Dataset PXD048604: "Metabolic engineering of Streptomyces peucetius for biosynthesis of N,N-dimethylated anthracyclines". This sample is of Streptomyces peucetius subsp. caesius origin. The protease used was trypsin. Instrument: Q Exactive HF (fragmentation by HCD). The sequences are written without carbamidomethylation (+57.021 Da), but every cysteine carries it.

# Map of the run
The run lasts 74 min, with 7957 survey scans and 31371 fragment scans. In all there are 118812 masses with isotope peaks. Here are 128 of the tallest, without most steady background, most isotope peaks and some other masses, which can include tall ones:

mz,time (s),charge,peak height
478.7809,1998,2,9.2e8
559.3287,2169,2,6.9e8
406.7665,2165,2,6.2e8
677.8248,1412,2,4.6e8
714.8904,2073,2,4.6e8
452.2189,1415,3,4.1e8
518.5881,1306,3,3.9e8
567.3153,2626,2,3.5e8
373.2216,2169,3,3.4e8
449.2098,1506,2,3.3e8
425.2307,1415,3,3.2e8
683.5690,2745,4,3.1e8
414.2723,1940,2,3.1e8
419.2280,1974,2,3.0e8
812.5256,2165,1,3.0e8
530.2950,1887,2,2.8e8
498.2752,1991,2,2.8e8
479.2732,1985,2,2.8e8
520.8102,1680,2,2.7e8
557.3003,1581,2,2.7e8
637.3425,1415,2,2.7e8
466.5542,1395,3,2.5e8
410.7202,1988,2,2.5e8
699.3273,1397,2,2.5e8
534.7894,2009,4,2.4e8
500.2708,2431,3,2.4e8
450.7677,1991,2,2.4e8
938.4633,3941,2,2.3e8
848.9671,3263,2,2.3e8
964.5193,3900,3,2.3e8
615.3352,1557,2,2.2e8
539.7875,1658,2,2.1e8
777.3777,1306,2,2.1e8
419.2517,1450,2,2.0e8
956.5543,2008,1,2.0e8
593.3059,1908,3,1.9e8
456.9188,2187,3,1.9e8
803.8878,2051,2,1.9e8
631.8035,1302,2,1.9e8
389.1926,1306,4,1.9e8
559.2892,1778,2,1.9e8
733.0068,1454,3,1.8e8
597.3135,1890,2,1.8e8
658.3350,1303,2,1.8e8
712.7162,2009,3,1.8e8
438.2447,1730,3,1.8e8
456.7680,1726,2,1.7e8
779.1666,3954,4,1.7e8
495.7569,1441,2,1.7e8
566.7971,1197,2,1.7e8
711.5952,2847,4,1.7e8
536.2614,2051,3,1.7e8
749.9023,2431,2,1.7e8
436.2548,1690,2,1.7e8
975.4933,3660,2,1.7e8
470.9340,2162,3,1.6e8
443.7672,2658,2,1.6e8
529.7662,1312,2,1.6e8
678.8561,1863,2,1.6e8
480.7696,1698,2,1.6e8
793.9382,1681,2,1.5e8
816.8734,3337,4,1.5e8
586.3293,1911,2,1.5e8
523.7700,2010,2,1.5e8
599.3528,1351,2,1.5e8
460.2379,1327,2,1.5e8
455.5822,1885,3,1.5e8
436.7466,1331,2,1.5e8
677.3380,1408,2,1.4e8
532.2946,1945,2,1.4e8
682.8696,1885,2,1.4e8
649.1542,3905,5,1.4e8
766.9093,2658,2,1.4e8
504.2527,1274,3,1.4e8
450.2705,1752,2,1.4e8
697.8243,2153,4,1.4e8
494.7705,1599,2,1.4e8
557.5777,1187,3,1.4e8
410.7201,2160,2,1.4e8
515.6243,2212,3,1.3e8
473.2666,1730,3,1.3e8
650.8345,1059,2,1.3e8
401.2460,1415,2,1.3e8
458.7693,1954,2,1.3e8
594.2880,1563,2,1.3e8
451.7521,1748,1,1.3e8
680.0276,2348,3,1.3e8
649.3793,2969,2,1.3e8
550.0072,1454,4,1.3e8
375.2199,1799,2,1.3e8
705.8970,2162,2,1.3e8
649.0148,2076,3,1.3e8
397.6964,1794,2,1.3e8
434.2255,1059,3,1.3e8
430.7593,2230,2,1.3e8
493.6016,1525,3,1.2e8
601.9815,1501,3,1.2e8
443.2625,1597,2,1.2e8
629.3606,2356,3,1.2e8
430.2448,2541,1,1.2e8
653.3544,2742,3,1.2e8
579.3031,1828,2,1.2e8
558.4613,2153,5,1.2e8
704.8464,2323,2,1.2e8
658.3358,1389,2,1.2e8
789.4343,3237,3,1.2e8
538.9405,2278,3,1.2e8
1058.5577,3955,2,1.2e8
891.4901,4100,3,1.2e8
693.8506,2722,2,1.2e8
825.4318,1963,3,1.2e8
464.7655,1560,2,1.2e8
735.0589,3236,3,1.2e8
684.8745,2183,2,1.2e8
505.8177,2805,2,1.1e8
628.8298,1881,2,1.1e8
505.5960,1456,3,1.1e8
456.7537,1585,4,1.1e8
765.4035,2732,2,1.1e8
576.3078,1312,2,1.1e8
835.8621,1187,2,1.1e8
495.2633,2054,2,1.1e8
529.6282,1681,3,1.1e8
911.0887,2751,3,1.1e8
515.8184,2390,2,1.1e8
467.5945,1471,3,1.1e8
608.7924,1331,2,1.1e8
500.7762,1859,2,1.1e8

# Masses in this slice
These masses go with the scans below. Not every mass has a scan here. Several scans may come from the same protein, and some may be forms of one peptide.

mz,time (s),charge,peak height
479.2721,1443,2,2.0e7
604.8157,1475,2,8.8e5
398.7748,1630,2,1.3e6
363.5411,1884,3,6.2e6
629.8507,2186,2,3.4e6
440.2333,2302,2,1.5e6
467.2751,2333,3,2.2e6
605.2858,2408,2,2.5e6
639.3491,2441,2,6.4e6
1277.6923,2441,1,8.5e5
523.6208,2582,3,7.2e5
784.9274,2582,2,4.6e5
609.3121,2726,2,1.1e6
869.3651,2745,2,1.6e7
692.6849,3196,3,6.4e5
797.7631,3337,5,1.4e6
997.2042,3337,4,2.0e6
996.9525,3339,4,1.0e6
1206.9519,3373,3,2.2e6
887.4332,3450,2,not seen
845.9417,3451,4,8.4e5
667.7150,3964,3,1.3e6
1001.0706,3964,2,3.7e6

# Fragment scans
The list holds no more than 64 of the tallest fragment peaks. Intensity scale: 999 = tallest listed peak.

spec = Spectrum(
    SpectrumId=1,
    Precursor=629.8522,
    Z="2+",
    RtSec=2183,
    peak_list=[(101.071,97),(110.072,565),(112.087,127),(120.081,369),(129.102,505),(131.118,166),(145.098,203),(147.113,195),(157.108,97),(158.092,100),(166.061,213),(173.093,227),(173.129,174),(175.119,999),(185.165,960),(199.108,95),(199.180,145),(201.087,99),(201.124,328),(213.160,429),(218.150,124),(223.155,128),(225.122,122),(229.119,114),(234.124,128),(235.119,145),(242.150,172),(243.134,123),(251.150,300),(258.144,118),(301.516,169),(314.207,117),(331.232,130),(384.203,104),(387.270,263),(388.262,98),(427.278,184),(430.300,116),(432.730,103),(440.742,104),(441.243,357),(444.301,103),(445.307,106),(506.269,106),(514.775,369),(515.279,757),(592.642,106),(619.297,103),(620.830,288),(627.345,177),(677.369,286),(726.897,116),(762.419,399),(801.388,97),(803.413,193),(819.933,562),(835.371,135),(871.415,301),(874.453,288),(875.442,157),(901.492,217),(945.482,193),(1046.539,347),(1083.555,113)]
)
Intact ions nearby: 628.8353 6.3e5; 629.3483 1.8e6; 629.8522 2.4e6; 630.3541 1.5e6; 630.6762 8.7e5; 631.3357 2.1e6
Call: IVTAAEEDVLAK
Reliability: 0.99
Other possibilities: none close
Peaks accounted for: 185.165 is a2; 129.102 is y1-H2O; 213.160 is b2; 1046.539 is y10; 201.124 is y2-NH3; 874.453 is y8; 147.113 is y1; 803.413 is y7; 945.482 is y9; 331.232 is y3; 218.150 is y2; 314.207 is b3; 430.300 is y4

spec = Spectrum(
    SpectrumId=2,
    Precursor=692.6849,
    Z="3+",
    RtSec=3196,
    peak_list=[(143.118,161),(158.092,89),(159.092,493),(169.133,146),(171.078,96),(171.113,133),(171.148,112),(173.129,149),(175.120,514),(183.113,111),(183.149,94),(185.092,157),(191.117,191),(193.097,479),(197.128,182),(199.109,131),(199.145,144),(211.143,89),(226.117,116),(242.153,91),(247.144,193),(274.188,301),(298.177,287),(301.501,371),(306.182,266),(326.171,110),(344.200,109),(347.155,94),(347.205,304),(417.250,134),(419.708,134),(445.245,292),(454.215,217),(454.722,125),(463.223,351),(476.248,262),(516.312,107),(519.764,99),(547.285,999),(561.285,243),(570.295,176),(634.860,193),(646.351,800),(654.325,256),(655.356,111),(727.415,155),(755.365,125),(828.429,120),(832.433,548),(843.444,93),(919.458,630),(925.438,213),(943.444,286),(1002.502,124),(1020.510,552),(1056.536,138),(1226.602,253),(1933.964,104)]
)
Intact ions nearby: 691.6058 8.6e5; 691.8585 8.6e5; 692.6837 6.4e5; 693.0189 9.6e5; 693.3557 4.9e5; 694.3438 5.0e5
Call: PSRTPDTTSLTSWVAEATR
Reliability: 0.99
Other possibilities: none close
Peaks accounted for: 547.285 is y5; 646.351 is y6; 919.458 is y8; 1020.510 is y9; 832.433 is y7; 175.120 is y1; 159.092 is immonium W; 463.223 is b9-H2O^2; 347.205 is y3; 943.444 is b9; 476.248 is y4; 654.325 is b6; 1226.602 is b12-H2O; 925.438 is b9-H2O; 570.295 is b11-H2O^2; 143.118 is int(VA-CO); 185.092 is b2; 1056.536 is b10; 419.708 is b8-H2O^2; 171.113 is int(VA); 199.109 is int(TP); 755.365 is b7; 1002.502 is y9-H2O; 519.764 is b10-H2O^2; 158.092 is y1-NH3

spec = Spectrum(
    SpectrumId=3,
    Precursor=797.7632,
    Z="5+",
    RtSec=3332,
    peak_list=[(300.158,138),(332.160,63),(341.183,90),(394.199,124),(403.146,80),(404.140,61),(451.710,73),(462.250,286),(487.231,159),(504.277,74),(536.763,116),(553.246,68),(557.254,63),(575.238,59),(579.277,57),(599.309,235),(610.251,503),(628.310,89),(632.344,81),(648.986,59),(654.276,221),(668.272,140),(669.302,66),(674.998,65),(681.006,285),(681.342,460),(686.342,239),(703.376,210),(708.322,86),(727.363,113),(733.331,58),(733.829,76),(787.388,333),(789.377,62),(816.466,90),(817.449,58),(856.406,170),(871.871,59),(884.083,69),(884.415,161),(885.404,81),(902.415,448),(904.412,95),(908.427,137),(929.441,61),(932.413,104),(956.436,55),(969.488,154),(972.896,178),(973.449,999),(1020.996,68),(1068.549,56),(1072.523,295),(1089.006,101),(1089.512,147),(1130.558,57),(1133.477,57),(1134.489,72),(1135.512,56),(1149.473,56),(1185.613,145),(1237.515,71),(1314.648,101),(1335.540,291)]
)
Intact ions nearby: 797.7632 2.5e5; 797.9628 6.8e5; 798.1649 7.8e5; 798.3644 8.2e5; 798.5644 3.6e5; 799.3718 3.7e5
Call: SDTKFESHCGWPSFYDPKDTDAVELVADTSHGMVR
Reliability: 0.90
Other possibilities: none close
Peaks accounted for: 973.449 is y9; 610.251 is int(PSFYD); 681.342 is y19^3 13C; 902.415 is y8; 787.388 is y7; 1072.523 is y10; 1335.540 is b11; 462.250 is y4; 681.006 is y19^3; 686.342 is y6; 599.309 is y5; 972.896 is b16^2; 884.415 is y8-H2O; 487.231 is y9^2; 1185.613 is y11; 668.272 is b11^2; 300.158 is y5^2; 908.427 is y17^2; 394.199 is y7^2; 536.763 is y10^2; 932.413 is b8; 1314.648 is y12; 904.412 is a8; 341.183 is int(DPK); 708.322 is b6; 403.146 is int(DTDA); 451.710 is y8^2; 884.083 is y24^3; 1020.996 is y19^2; 557.254 is int(PKDTD); 332.160 is int(PSF); 404.140 is int(CGW); 575.238 is b10^2; 579.277 is b5; 1149.473 is b10; 956.436 is y9-NH3

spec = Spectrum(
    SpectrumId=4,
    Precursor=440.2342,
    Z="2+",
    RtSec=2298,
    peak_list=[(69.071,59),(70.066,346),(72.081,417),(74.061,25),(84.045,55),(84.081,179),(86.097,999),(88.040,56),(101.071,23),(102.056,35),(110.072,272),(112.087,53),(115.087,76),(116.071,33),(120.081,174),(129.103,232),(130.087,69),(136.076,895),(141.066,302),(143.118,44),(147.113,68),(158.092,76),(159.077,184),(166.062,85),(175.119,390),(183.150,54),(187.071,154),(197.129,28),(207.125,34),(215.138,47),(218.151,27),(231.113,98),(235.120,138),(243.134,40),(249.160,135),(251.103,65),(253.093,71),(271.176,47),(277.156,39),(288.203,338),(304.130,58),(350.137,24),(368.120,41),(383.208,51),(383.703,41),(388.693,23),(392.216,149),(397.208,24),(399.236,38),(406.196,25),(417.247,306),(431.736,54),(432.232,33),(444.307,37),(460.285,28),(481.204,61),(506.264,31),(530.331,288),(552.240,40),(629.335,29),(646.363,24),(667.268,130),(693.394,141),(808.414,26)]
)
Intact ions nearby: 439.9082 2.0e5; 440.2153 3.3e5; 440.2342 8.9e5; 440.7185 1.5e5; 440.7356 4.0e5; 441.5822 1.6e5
Call: ADYLELR
Reliability: 0.99
Other possibilities: none close
Peaks accounted for: 86.097 is immonium L/I; 136.076 is immonium Y; 175.119 is y1; 288.203 is y2; 417.247 is y3; 530.331 is y4; 159.077 is a2; 187.071 is b2; 693.394 is y5; 249.160 is int(YL-CO); 158.092 is y1-NH3; 88.040 is immonium D; 84.045 is immonium E-H2O; 112.087 is immonium R-NH3; 215.138 is int(LE-CO); 271.176 is y2-NH3; 243.134 is int(LE); 277.156 is int(YL); 399.236 is y3-H2O; 102.056 is immonium E; 808.414 is y6; 406.196 is int(YLE); 350.137 is b3

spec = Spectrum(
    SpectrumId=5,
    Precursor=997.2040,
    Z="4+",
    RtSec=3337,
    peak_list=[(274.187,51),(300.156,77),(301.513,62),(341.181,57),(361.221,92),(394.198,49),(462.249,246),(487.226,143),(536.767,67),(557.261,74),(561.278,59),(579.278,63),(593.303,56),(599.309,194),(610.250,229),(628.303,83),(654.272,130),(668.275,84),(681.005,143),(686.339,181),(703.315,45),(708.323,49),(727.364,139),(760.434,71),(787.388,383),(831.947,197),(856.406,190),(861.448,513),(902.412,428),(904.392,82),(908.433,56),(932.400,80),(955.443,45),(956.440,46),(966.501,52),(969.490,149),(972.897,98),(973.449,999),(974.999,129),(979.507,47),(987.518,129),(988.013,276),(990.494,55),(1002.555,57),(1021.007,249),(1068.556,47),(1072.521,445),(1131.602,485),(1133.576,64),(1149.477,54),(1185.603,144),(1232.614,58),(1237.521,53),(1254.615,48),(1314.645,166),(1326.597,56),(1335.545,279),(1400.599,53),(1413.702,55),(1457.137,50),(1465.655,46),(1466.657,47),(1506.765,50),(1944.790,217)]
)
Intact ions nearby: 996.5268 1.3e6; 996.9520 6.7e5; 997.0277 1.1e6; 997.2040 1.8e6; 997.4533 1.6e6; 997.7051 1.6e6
Call: SDTKFESHCGWPSFYDPKDTDAVELVADTSHGMVR selected as M+1
Reliability: 0.99
Other possibilities: none close
Peaks accounted for: 973.449 is y9; 1072.521 is y10; 902.412 is y8; 787.388 is y7; 1335.545 is b11; 1021.007 is y19^2; 462.249 is y4; 610.250 is int(PSFYD); 1944.790 is b16; 599.309 is y5; 686.339 is y6; 1314.645 is y12; 1185.603 is y11; 487.226 is y9^2; 681.005 is y19^3; 972.897 is b16^2; 668.275 is b11^2; 932.400 is b8; 300.156 is y5^2; 557.261 is int(PKDTD); 536.767 is y10^2; 579.278 is b5; 341.181 is int(DPK); 593.303 is y11^2; 908.433 is y17^2; 1413.702 is y13; 1149.477 is b10; 1400.599 is b24^2; 274.187 is y2; 1457.137 is b25^2; 394.198 is y7^2; 708.323 is b6; 956.440 is y9-H2O 13C; 955.443 is y9-H2O

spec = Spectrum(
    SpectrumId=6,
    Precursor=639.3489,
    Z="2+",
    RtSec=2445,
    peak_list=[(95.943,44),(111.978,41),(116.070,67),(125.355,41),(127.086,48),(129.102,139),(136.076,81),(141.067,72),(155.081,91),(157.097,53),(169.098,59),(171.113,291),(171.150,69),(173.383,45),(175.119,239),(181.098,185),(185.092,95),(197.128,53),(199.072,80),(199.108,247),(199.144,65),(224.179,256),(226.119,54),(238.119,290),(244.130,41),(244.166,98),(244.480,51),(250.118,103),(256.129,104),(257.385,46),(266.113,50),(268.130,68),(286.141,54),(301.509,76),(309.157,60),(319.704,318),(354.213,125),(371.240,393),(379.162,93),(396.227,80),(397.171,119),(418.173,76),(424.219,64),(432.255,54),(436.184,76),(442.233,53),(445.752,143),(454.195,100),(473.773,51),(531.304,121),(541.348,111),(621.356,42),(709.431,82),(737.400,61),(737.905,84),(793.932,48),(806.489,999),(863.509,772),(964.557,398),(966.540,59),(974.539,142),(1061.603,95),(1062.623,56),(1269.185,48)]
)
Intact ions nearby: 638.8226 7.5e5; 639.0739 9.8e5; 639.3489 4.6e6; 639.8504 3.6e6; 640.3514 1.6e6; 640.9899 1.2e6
Call: [Acetyl]-SSPTGPAPGLPVR
Reliability: 0.99
Other possibilities: none close
Peaks accounted for: 806.489 is y8; 863.509 is y9; 964.557 is y10; 371.240 is y3; 319.704 is y6^2; 171.113 is int(GL); 238.119 is int(PTG-H2O); 199.108 is int(PT); 175.119 is y1; 181.098 is int(PT-H2O); 354.213 is y3-NH3; 531.304 is y11^2; 397.171 is b4-H2O; 541.348 is y5; 256.129 is int(PTG); 454.195 is b5-H2O; 185.092 is int(SP); 1061.603 is y11; 155.081 is int(GP); 709.431 is y7; 199.072 is b2-H2O; 424.219 is int(PTGPA); 169.098 is int(PA); 286.141 is a3; 226.119 is int(GPA); 432.255 is y9^2; 157.097 is int(SP-CO); 197.128 is int(PV); 473.773 is y10-H2O^2; 127.086 is int(GP-CO)

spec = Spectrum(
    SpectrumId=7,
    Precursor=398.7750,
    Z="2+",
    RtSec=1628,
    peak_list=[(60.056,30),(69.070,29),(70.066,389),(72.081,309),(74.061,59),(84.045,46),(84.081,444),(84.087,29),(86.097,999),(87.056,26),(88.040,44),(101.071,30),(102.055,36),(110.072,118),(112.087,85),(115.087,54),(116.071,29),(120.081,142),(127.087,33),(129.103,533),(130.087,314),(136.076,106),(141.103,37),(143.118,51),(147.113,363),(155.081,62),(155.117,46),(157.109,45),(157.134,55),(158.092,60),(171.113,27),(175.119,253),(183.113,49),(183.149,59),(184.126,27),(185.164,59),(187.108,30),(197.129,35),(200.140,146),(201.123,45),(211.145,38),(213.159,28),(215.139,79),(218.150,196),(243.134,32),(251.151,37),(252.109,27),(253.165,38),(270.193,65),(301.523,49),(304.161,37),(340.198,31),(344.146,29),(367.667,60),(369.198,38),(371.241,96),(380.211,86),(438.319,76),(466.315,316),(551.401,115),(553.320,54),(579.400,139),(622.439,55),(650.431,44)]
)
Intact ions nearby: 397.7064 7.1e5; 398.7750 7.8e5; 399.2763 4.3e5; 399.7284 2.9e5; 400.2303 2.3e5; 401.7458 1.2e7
Call: RLPVIAK
Reliability: 0.98
Other possibilities: none close
Peaks accounted for: 86.097 is immonium L/I; 129.103 is y1-H2O; 84.081 is immonium K-NH3; 70.066 is immonium P; 147.113 is y1; 466.315 is b4; 130.087 is y1-NH3; 72.081 is immonium V; 218.150 is y2; 200.140 is y2-H2O; 579.400 is b5; 551.401 is a5; 112.087 is immonium R-NH3; 438.319 is a4; 270.193 is b2; 185.164 is int(VI-CO); 183.149 is int(LP-CO); 622.439 is a6; 201.123 is y2-NH3; 650.431 is b6; 253.165 is b2-NH3; 211.145 is int(LP); 197.129 is int(PV); 213.159 is int(VI)

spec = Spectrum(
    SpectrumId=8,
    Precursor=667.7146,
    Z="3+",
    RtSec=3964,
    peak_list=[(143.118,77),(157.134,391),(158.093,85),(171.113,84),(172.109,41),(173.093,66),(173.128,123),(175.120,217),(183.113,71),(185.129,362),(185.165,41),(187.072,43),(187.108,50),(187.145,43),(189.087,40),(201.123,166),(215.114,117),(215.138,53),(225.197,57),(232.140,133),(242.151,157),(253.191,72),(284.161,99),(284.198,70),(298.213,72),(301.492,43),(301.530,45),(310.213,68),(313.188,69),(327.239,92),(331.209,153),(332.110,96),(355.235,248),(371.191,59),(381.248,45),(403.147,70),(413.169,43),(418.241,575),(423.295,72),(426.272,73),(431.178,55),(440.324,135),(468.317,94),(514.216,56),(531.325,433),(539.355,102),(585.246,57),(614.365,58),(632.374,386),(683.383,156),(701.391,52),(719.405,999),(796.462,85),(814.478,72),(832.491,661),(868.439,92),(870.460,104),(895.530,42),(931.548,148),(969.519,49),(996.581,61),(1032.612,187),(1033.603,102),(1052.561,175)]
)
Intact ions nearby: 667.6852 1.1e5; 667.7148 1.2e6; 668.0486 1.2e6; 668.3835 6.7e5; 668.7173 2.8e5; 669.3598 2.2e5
Call: ALLGLATDDVTVLSTLSVGR
Reliability: 0.99
Other possibilities: none close
Peaks accounted for: 719.405 is y7; 832.491 is y8; 418.241 is y4; 531.325 is y5; 157.134 is a2; 632.374 is y6; 185.129 is b2; 355.235 is b4; 175.120 is y1; 1032.612 is y10; 1052.561 is b11-H2O; 201.123 is int(VT); 242.151 is int(GLA); 331.209 is y3; 931.548 is y9; 440.324 is a5; 232.140 is y2; 173.128 is int(VT-CO); 215.114 is y2-NH3; 870.460 is b9; 539.355 is b6; 332.110 is int(TDD); 468.317 is b5; 327.239 is a4; 158.093 is y1-NH3; 171.113 is int(LG); 143.118 is int(LG-CO); 298.213 is b3; 814.478 is y8-H2O; 183.113 is int(VT-H2O); 284.198 is int(LLG); 403.147 is int(ATDD); 173.093 is int(AT); 614.365 is y6-H2O; 431.178 is int(TDDV); 215.138 is int(TL); 701.391 is y7-H2O; 187.108 is int(SV); 969.519 is b10; 187.145 is int(TL-CO); 189.087 is int(ST)

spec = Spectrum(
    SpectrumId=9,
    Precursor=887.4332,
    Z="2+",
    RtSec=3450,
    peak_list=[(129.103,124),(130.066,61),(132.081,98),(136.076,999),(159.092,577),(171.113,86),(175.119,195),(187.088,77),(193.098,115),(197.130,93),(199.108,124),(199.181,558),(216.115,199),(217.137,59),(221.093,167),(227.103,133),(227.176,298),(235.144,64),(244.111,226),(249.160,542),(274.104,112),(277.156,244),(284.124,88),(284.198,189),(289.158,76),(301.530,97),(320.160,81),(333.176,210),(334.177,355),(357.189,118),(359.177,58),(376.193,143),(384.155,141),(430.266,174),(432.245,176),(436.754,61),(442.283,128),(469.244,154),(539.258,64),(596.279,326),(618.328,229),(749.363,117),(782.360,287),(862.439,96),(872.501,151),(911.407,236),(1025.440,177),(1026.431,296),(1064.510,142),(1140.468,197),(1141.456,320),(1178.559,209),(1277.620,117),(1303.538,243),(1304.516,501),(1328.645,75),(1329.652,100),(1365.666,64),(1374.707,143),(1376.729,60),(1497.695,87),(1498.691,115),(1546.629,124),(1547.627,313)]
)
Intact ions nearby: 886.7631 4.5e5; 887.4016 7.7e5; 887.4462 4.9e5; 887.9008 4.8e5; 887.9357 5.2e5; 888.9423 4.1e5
Call: LYGYVNSDLMWVGEK
Reliability: 0.99
Other possibilities: none close
Peaks accounted for: 136.076 is immonium Y; 159.092 is immonium W; 249.160 is a2; 334.177 is b3; 277.156 is b2; 618.328 is y5; 333.176 is y3; 1178.559 is y10; 432.245 is y4; 1064.510 is y9; 384.155 is int(YGY); 129.103 is y1-H2O; 1277.620 is y11; 749.363 is y6; 1498.691 is b13; 862.439 is y7; 1497.695 is y13; 320.160 is int(GYV)

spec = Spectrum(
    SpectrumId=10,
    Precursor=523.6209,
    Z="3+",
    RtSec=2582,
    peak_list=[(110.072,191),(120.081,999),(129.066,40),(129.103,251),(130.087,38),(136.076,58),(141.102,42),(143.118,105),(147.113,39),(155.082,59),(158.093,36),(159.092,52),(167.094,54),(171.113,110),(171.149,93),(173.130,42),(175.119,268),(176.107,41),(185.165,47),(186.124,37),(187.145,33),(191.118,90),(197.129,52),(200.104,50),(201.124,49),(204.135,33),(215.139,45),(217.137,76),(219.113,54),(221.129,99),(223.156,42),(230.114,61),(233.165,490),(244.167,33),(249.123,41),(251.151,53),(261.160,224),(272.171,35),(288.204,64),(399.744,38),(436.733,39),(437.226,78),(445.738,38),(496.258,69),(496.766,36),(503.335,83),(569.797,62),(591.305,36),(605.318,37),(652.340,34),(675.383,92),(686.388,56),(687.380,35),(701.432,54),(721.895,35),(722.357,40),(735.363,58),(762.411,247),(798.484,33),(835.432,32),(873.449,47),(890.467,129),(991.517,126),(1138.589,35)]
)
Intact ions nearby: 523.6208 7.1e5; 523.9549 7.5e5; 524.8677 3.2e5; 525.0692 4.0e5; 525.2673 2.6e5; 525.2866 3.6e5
Call: FLVAFTQSGDTVKR
Reliability: 0.99
Other possibilities: none close
Peaks accounted for: 120.081 is immonium F; 233.165 is a2; 175.119 is y1; 762.411 is y7; 261.160 is b2; 890.467 is y8; 991.517 is y9; 171.113 is int(VA); 143.118 is int(VA-CO); 221.129 is int(FT-CO); 675.383 is y6; 191.118 is int(AF-CO); 503.335 is y4; 437.226 is y8-NH3^2; 496.258 is y9^2; 569.797 is y10^2; 230.114 is int(TQ); 219.113 is int(AF); 201.124 is int(TV); 873.449 is y8-NH3; 173.130 is int(TV-CO); 249.123 is int(FT); 436.733 is y8-H2O^2; 445.738 is y8^2; 605.318 is y11^2; 158.093 is y1-NH3; 1138.589 is y10

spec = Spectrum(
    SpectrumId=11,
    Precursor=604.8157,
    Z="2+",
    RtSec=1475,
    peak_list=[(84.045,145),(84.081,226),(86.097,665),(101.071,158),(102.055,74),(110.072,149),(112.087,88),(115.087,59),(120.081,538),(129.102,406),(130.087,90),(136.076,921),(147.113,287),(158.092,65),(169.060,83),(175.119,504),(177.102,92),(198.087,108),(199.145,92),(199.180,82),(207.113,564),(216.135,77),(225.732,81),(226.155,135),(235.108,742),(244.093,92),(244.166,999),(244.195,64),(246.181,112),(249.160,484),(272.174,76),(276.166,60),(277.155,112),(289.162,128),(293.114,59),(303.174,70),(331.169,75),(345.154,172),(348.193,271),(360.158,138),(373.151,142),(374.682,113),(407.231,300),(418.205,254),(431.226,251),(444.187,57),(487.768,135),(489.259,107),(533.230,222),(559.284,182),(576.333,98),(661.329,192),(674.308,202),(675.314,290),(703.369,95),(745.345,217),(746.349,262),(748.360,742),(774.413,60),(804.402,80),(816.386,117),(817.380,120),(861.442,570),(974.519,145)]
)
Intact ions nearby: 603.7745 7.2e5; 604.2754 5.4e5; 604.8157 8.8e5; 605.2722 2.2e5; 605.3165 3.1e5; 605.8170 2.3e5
Call: YIQTDGSTVPK
Reliability: 0.95
Other possibilities: none close
Peaks accounted for: 244.166 is y2; 136.076 is immonium Y; 86.097 is immonium L/I; 249.160 is a2; 129.102 is y1-H2O; 147.113 is y1; 84.081 is immonium K-NH3; 101.071 is immonium Q; 84.045 is immonium Q-NH3; 226.155 is y2-H2O; 277.155 is b2; 703.369 is y7; 130.087 is y1-NH3; 804.402 is y8
Further peaks fit a co-eluting peptide: EGGFAADGETPR/2 at m/z 603.78, with 175.119 is y1; 244.093 is b3; 272.174 is y2; 559.284 is y5; 674.308 is y6; 745.345 is y7; 816.386 is y8

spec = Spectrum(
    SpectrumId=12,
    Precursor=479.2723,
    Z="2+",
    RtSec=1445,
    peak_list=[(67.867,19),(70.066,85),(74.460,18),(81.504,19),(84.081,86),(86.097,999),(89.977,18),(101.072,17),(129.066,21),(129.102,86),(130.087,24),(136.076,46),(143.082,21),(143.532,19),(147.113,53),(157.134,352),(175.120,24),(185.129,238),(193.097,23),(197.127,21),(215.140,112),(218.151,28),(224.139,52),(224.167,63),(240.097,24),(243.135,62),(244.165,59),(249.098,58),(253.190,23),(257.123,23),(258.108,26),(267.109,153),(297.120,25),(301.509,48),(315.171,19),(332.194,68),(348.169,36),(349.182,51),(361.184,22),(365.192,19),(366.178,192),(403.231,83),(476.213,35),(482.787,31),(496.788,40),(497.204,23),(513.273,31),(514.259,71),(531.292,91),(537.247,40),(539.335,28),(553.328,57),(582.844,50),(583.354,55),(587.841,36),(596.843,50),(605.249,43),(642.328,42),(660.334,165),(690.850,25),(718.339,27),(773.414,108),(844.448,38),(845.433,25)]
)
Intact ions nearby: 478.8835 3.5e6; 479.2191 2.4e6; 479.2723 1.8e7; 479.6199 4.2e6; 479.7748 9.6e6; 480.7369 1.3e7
Call: LAIEQANAK
Reliability: 0.99
Other possibilities: none close
Peaks accounted for: 86.097 is immonium L/I; 157.134 is a2; 185.129 is b2; 660.334 is y6; 215.140 is int(IE-CO); 773.414 is y7; 531.292 is y5; 84.081 is immonium K-NH3; 129.102 is y1-H2O; 403.231 is y4; 514.259 is y5-NH3; 332.194 is y3; 243.135 is int(IE); 147.113 is y1; 642.328 is y6-H2O; 844.448 is y8; 218.151 is y2; 258.108 is int(EQ); 130.087 is y1-NH3; 240.097 is int(EQ-H2O); 257.123 is int(ANA); 315.171 is y3-NH3; 101.072 is immonium Q

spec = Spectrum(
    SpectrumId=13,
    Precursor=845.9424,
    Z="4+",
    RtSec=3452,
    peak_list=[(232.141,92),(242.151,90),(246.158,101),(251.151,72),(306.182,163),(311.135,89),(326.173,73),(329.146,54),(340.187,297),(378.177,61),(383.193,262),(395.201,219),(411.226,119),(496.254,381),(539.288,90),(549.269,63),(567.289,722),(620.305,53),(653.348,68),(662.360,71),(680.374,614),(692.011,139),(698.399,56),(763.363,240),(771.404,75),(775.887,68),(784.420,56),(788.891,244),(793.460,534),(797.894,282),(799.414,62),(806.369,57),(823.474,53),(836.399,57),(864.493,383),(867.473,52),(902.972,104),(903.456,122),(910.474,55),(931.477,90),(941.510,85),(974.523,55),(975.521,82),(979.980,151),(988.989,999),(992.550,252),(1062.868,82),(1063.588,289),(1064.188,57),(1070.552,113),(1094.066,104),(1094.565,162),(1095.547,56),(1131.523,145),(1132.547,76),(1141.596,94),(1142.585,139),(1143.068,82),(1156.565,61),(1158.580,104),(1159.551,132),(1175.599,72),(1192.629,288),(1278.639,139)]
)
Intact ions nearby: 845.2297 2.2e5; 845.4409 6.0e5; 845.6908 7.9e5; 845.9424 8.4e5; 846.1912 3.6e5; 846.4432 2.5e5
Call: LTADRVDAVEAHGTGTPLGDPIEAQALLATYGR selected as M+2
Reliability: 0.99
Other possibilities: none close
Peaks accounted for: 988.989 is b20^2; 567.289 is y5; 680.374 is y6; 793.460 is y7; 864.493 is y8; 496.254 is y4; 340.187 is int(PIE); 1063.588 is y10; 1192.629 is y11; 797.894 is b16^2; 383.193 is b4-H2O; 992.550 is y9; 788.891 is b16-H2O^2; 395.201 is y3; 1094.565 is b22^2 13C; 979.980 is b20-H2O^2; 692.011 is b21^3; 1278.639 is b12; 411.226 is int(PIEA); 1070.552 is b10; 1158.580 is b23^2; 1094.066 is b22^2; 902.972 is b18^2; 1141.596 is b11; 232.141 is y2; 539.288 is b5-H2O; 931.477 is b19^2; 311.135 is int(EAQ-H2O); 941.510 is b9; 975.521 is y9-NH3; 771.404 is b7; 326.173 is int(DPI); 1175.599 is y11-NH3; 662.360 is y6-H2O; 549.269 is y5-H2O; 378.177 is y3-NH3; 329.146 is int(EAQ)

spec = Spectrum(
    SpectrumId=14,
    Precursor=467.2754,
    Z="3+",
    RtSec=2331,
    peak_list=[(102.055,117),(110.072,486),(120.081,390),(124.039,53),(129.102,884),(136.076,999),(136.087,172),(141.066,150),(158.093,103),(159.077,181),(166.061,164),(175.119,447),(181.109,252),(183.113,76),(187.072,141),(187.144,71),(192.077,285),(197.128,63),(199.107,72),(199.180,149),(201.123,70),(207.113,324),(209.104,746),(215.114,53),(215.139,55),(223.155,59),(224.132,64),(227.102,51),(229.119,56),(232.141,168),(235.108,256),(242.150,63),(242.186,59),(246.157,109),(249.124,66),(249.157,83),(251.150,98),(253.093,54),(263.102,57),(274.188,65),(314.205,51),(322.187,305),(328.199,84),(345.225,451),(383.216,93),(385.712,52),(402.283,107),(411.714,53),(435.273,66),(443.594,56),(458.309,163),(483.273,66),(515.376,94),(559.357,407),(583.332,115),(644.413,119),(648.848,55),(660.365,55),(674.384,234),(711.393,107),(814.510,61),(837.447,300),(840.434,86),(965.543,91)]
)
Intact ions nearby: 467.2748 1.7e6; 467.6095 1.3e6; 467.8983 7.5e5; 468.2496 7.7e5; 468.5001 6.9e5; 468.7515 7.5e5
Call: no reliable match

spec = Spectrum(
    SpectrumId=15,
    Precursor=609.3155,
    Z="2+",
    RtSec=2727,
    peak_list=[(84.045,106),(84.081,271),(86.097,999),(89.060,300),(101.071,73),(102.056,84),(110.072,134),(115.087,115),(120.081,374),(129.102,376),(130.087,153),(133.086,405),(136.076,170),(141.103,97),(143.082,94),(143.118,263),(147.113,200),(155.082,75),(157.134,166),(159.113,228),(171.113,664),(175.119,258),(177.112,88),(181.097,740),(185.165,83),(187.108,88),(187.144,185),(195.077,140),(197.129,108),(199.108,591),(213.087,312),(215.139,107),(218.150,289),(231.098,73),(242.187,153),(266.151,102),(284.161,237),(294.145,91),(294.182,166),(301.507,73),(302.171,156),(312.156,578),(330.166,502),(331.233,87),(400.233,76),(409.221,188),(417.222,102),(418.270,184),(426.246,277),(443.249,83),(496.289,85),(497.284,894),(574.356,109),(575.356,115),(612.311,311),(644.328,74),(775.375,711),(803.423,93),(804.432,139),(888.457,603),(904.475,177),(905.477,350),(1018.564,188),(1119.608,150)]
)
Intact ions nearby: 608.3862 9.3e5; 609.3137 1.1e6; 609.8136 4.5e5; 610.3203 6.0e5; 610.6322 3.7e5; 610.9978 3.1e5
Call: [Acetyl]-TSVLYDAPGPR
Reliability: 0.99
Other possibilities: none close
Peaks accounted for: 86.097 is immonium L/I; 497.284 is y5; 775.375 is y7; 888.457 is y8; 312.156 is b3-H2O; 330.166 is b3; 213.087 is b2-H2O; 612.311 is y6; 426.246 is y4; 175.119 is y1; 409.221 is y4-NH3; 136.076 is immonium Y; 302.171 is a3; 443.249 is b4; 231.098 is b2

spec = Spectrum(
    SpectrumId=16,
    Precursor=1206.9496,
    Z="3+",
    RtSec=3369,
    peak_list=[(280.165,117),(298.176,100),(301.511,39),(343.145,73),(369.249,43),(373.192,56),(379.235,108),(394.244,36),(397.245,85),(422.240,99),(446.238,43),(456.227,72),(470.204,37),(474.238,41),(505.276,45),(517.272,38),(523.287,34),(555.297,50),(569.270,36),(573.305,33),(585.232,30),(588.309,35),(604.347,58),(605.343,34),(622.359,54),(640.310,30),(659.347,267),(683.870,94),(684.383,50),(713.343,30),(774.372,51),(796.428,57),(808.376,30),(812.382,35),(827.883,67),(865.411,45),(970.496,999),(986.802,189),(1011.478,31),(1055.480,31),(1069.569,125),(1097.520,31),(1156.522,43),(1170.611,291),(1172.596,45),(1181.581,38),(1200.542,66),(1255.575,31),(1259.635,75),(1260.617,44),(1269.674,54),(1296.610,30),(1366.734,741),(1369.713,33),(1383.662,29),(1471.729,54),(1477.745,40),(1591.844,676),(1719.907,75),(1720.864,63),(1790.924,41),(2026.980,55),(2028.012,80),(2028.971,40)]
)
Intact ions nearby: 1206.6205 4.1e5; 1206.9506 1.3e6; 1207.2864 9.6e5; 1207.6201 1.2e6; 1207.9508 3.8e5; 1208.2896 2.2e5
Call: no confident match

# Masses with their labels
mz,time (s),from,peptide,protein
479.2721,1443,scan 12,LAIEQANAK,-
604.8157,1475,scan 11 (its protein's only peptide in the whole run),YIQTDGSTVPK,lpqB (rests on one peptide)
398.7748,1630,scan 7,RLPVIAK,pyk
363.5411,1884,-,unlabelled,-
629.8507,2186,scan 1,IVTAAEEDVLAK,pyk
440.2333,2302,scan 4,ADYLELR,-
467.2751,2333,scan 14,unlabelled,-
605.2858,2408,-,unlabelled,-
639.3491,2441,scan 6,[Acetyl]-SSPTGPAPGLPVR,-
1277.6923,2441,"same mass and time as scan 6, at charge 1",[Acetyl]-SSPTGPAPGLPVR,-
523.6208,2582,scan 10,FLVAFTQSGDTVKR,pyk
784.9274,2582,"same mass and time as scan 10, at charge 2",FLVAFTQSGDTVKR,pyk
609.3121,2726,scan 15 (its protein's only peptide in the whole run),[Acetyl]-TSVLYDAPGPR,Amino acid ABC transporter permease (A0ABY6ICS2) (rests on one peptide)
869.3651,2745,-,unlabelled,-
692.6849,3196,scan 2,PSRTPDTTSLTSWVAEATR,-
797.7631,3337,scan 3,SDTKFESHCGWPSFYDPKDTDAVELVADTSHGMVR,-
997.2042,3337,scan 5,SDTKFESHCGWPSFYDPKDTDAVELVADTSHGMVR selected as M+1,-
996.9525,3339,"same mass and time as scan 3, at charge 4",SDTKFESHCGWPSFYDPKDTDAVELVADTSHGMVR,-
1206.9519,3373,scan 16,unlabelled,-
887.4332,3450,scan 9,LYGYVNSDLMWVGEK,-
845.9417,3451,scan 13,LTADRVDAVEAHGTGTPLGDPIEAQALLATYGR selected as M+2,-
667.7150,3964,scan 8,ALLGLATDDVTVLSTLSVGR,-
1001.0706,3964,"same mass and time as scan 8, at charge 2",ALLGLATDDVTVLSTLSVGR,-

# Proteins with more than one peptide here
- Scans 1, 7 and 10: 3 peptides of Pyruvate kinase (pyk, A0ABY6I6S0). These scans cover residues 211-217, 328-339 and 372-385 of its 475 residues.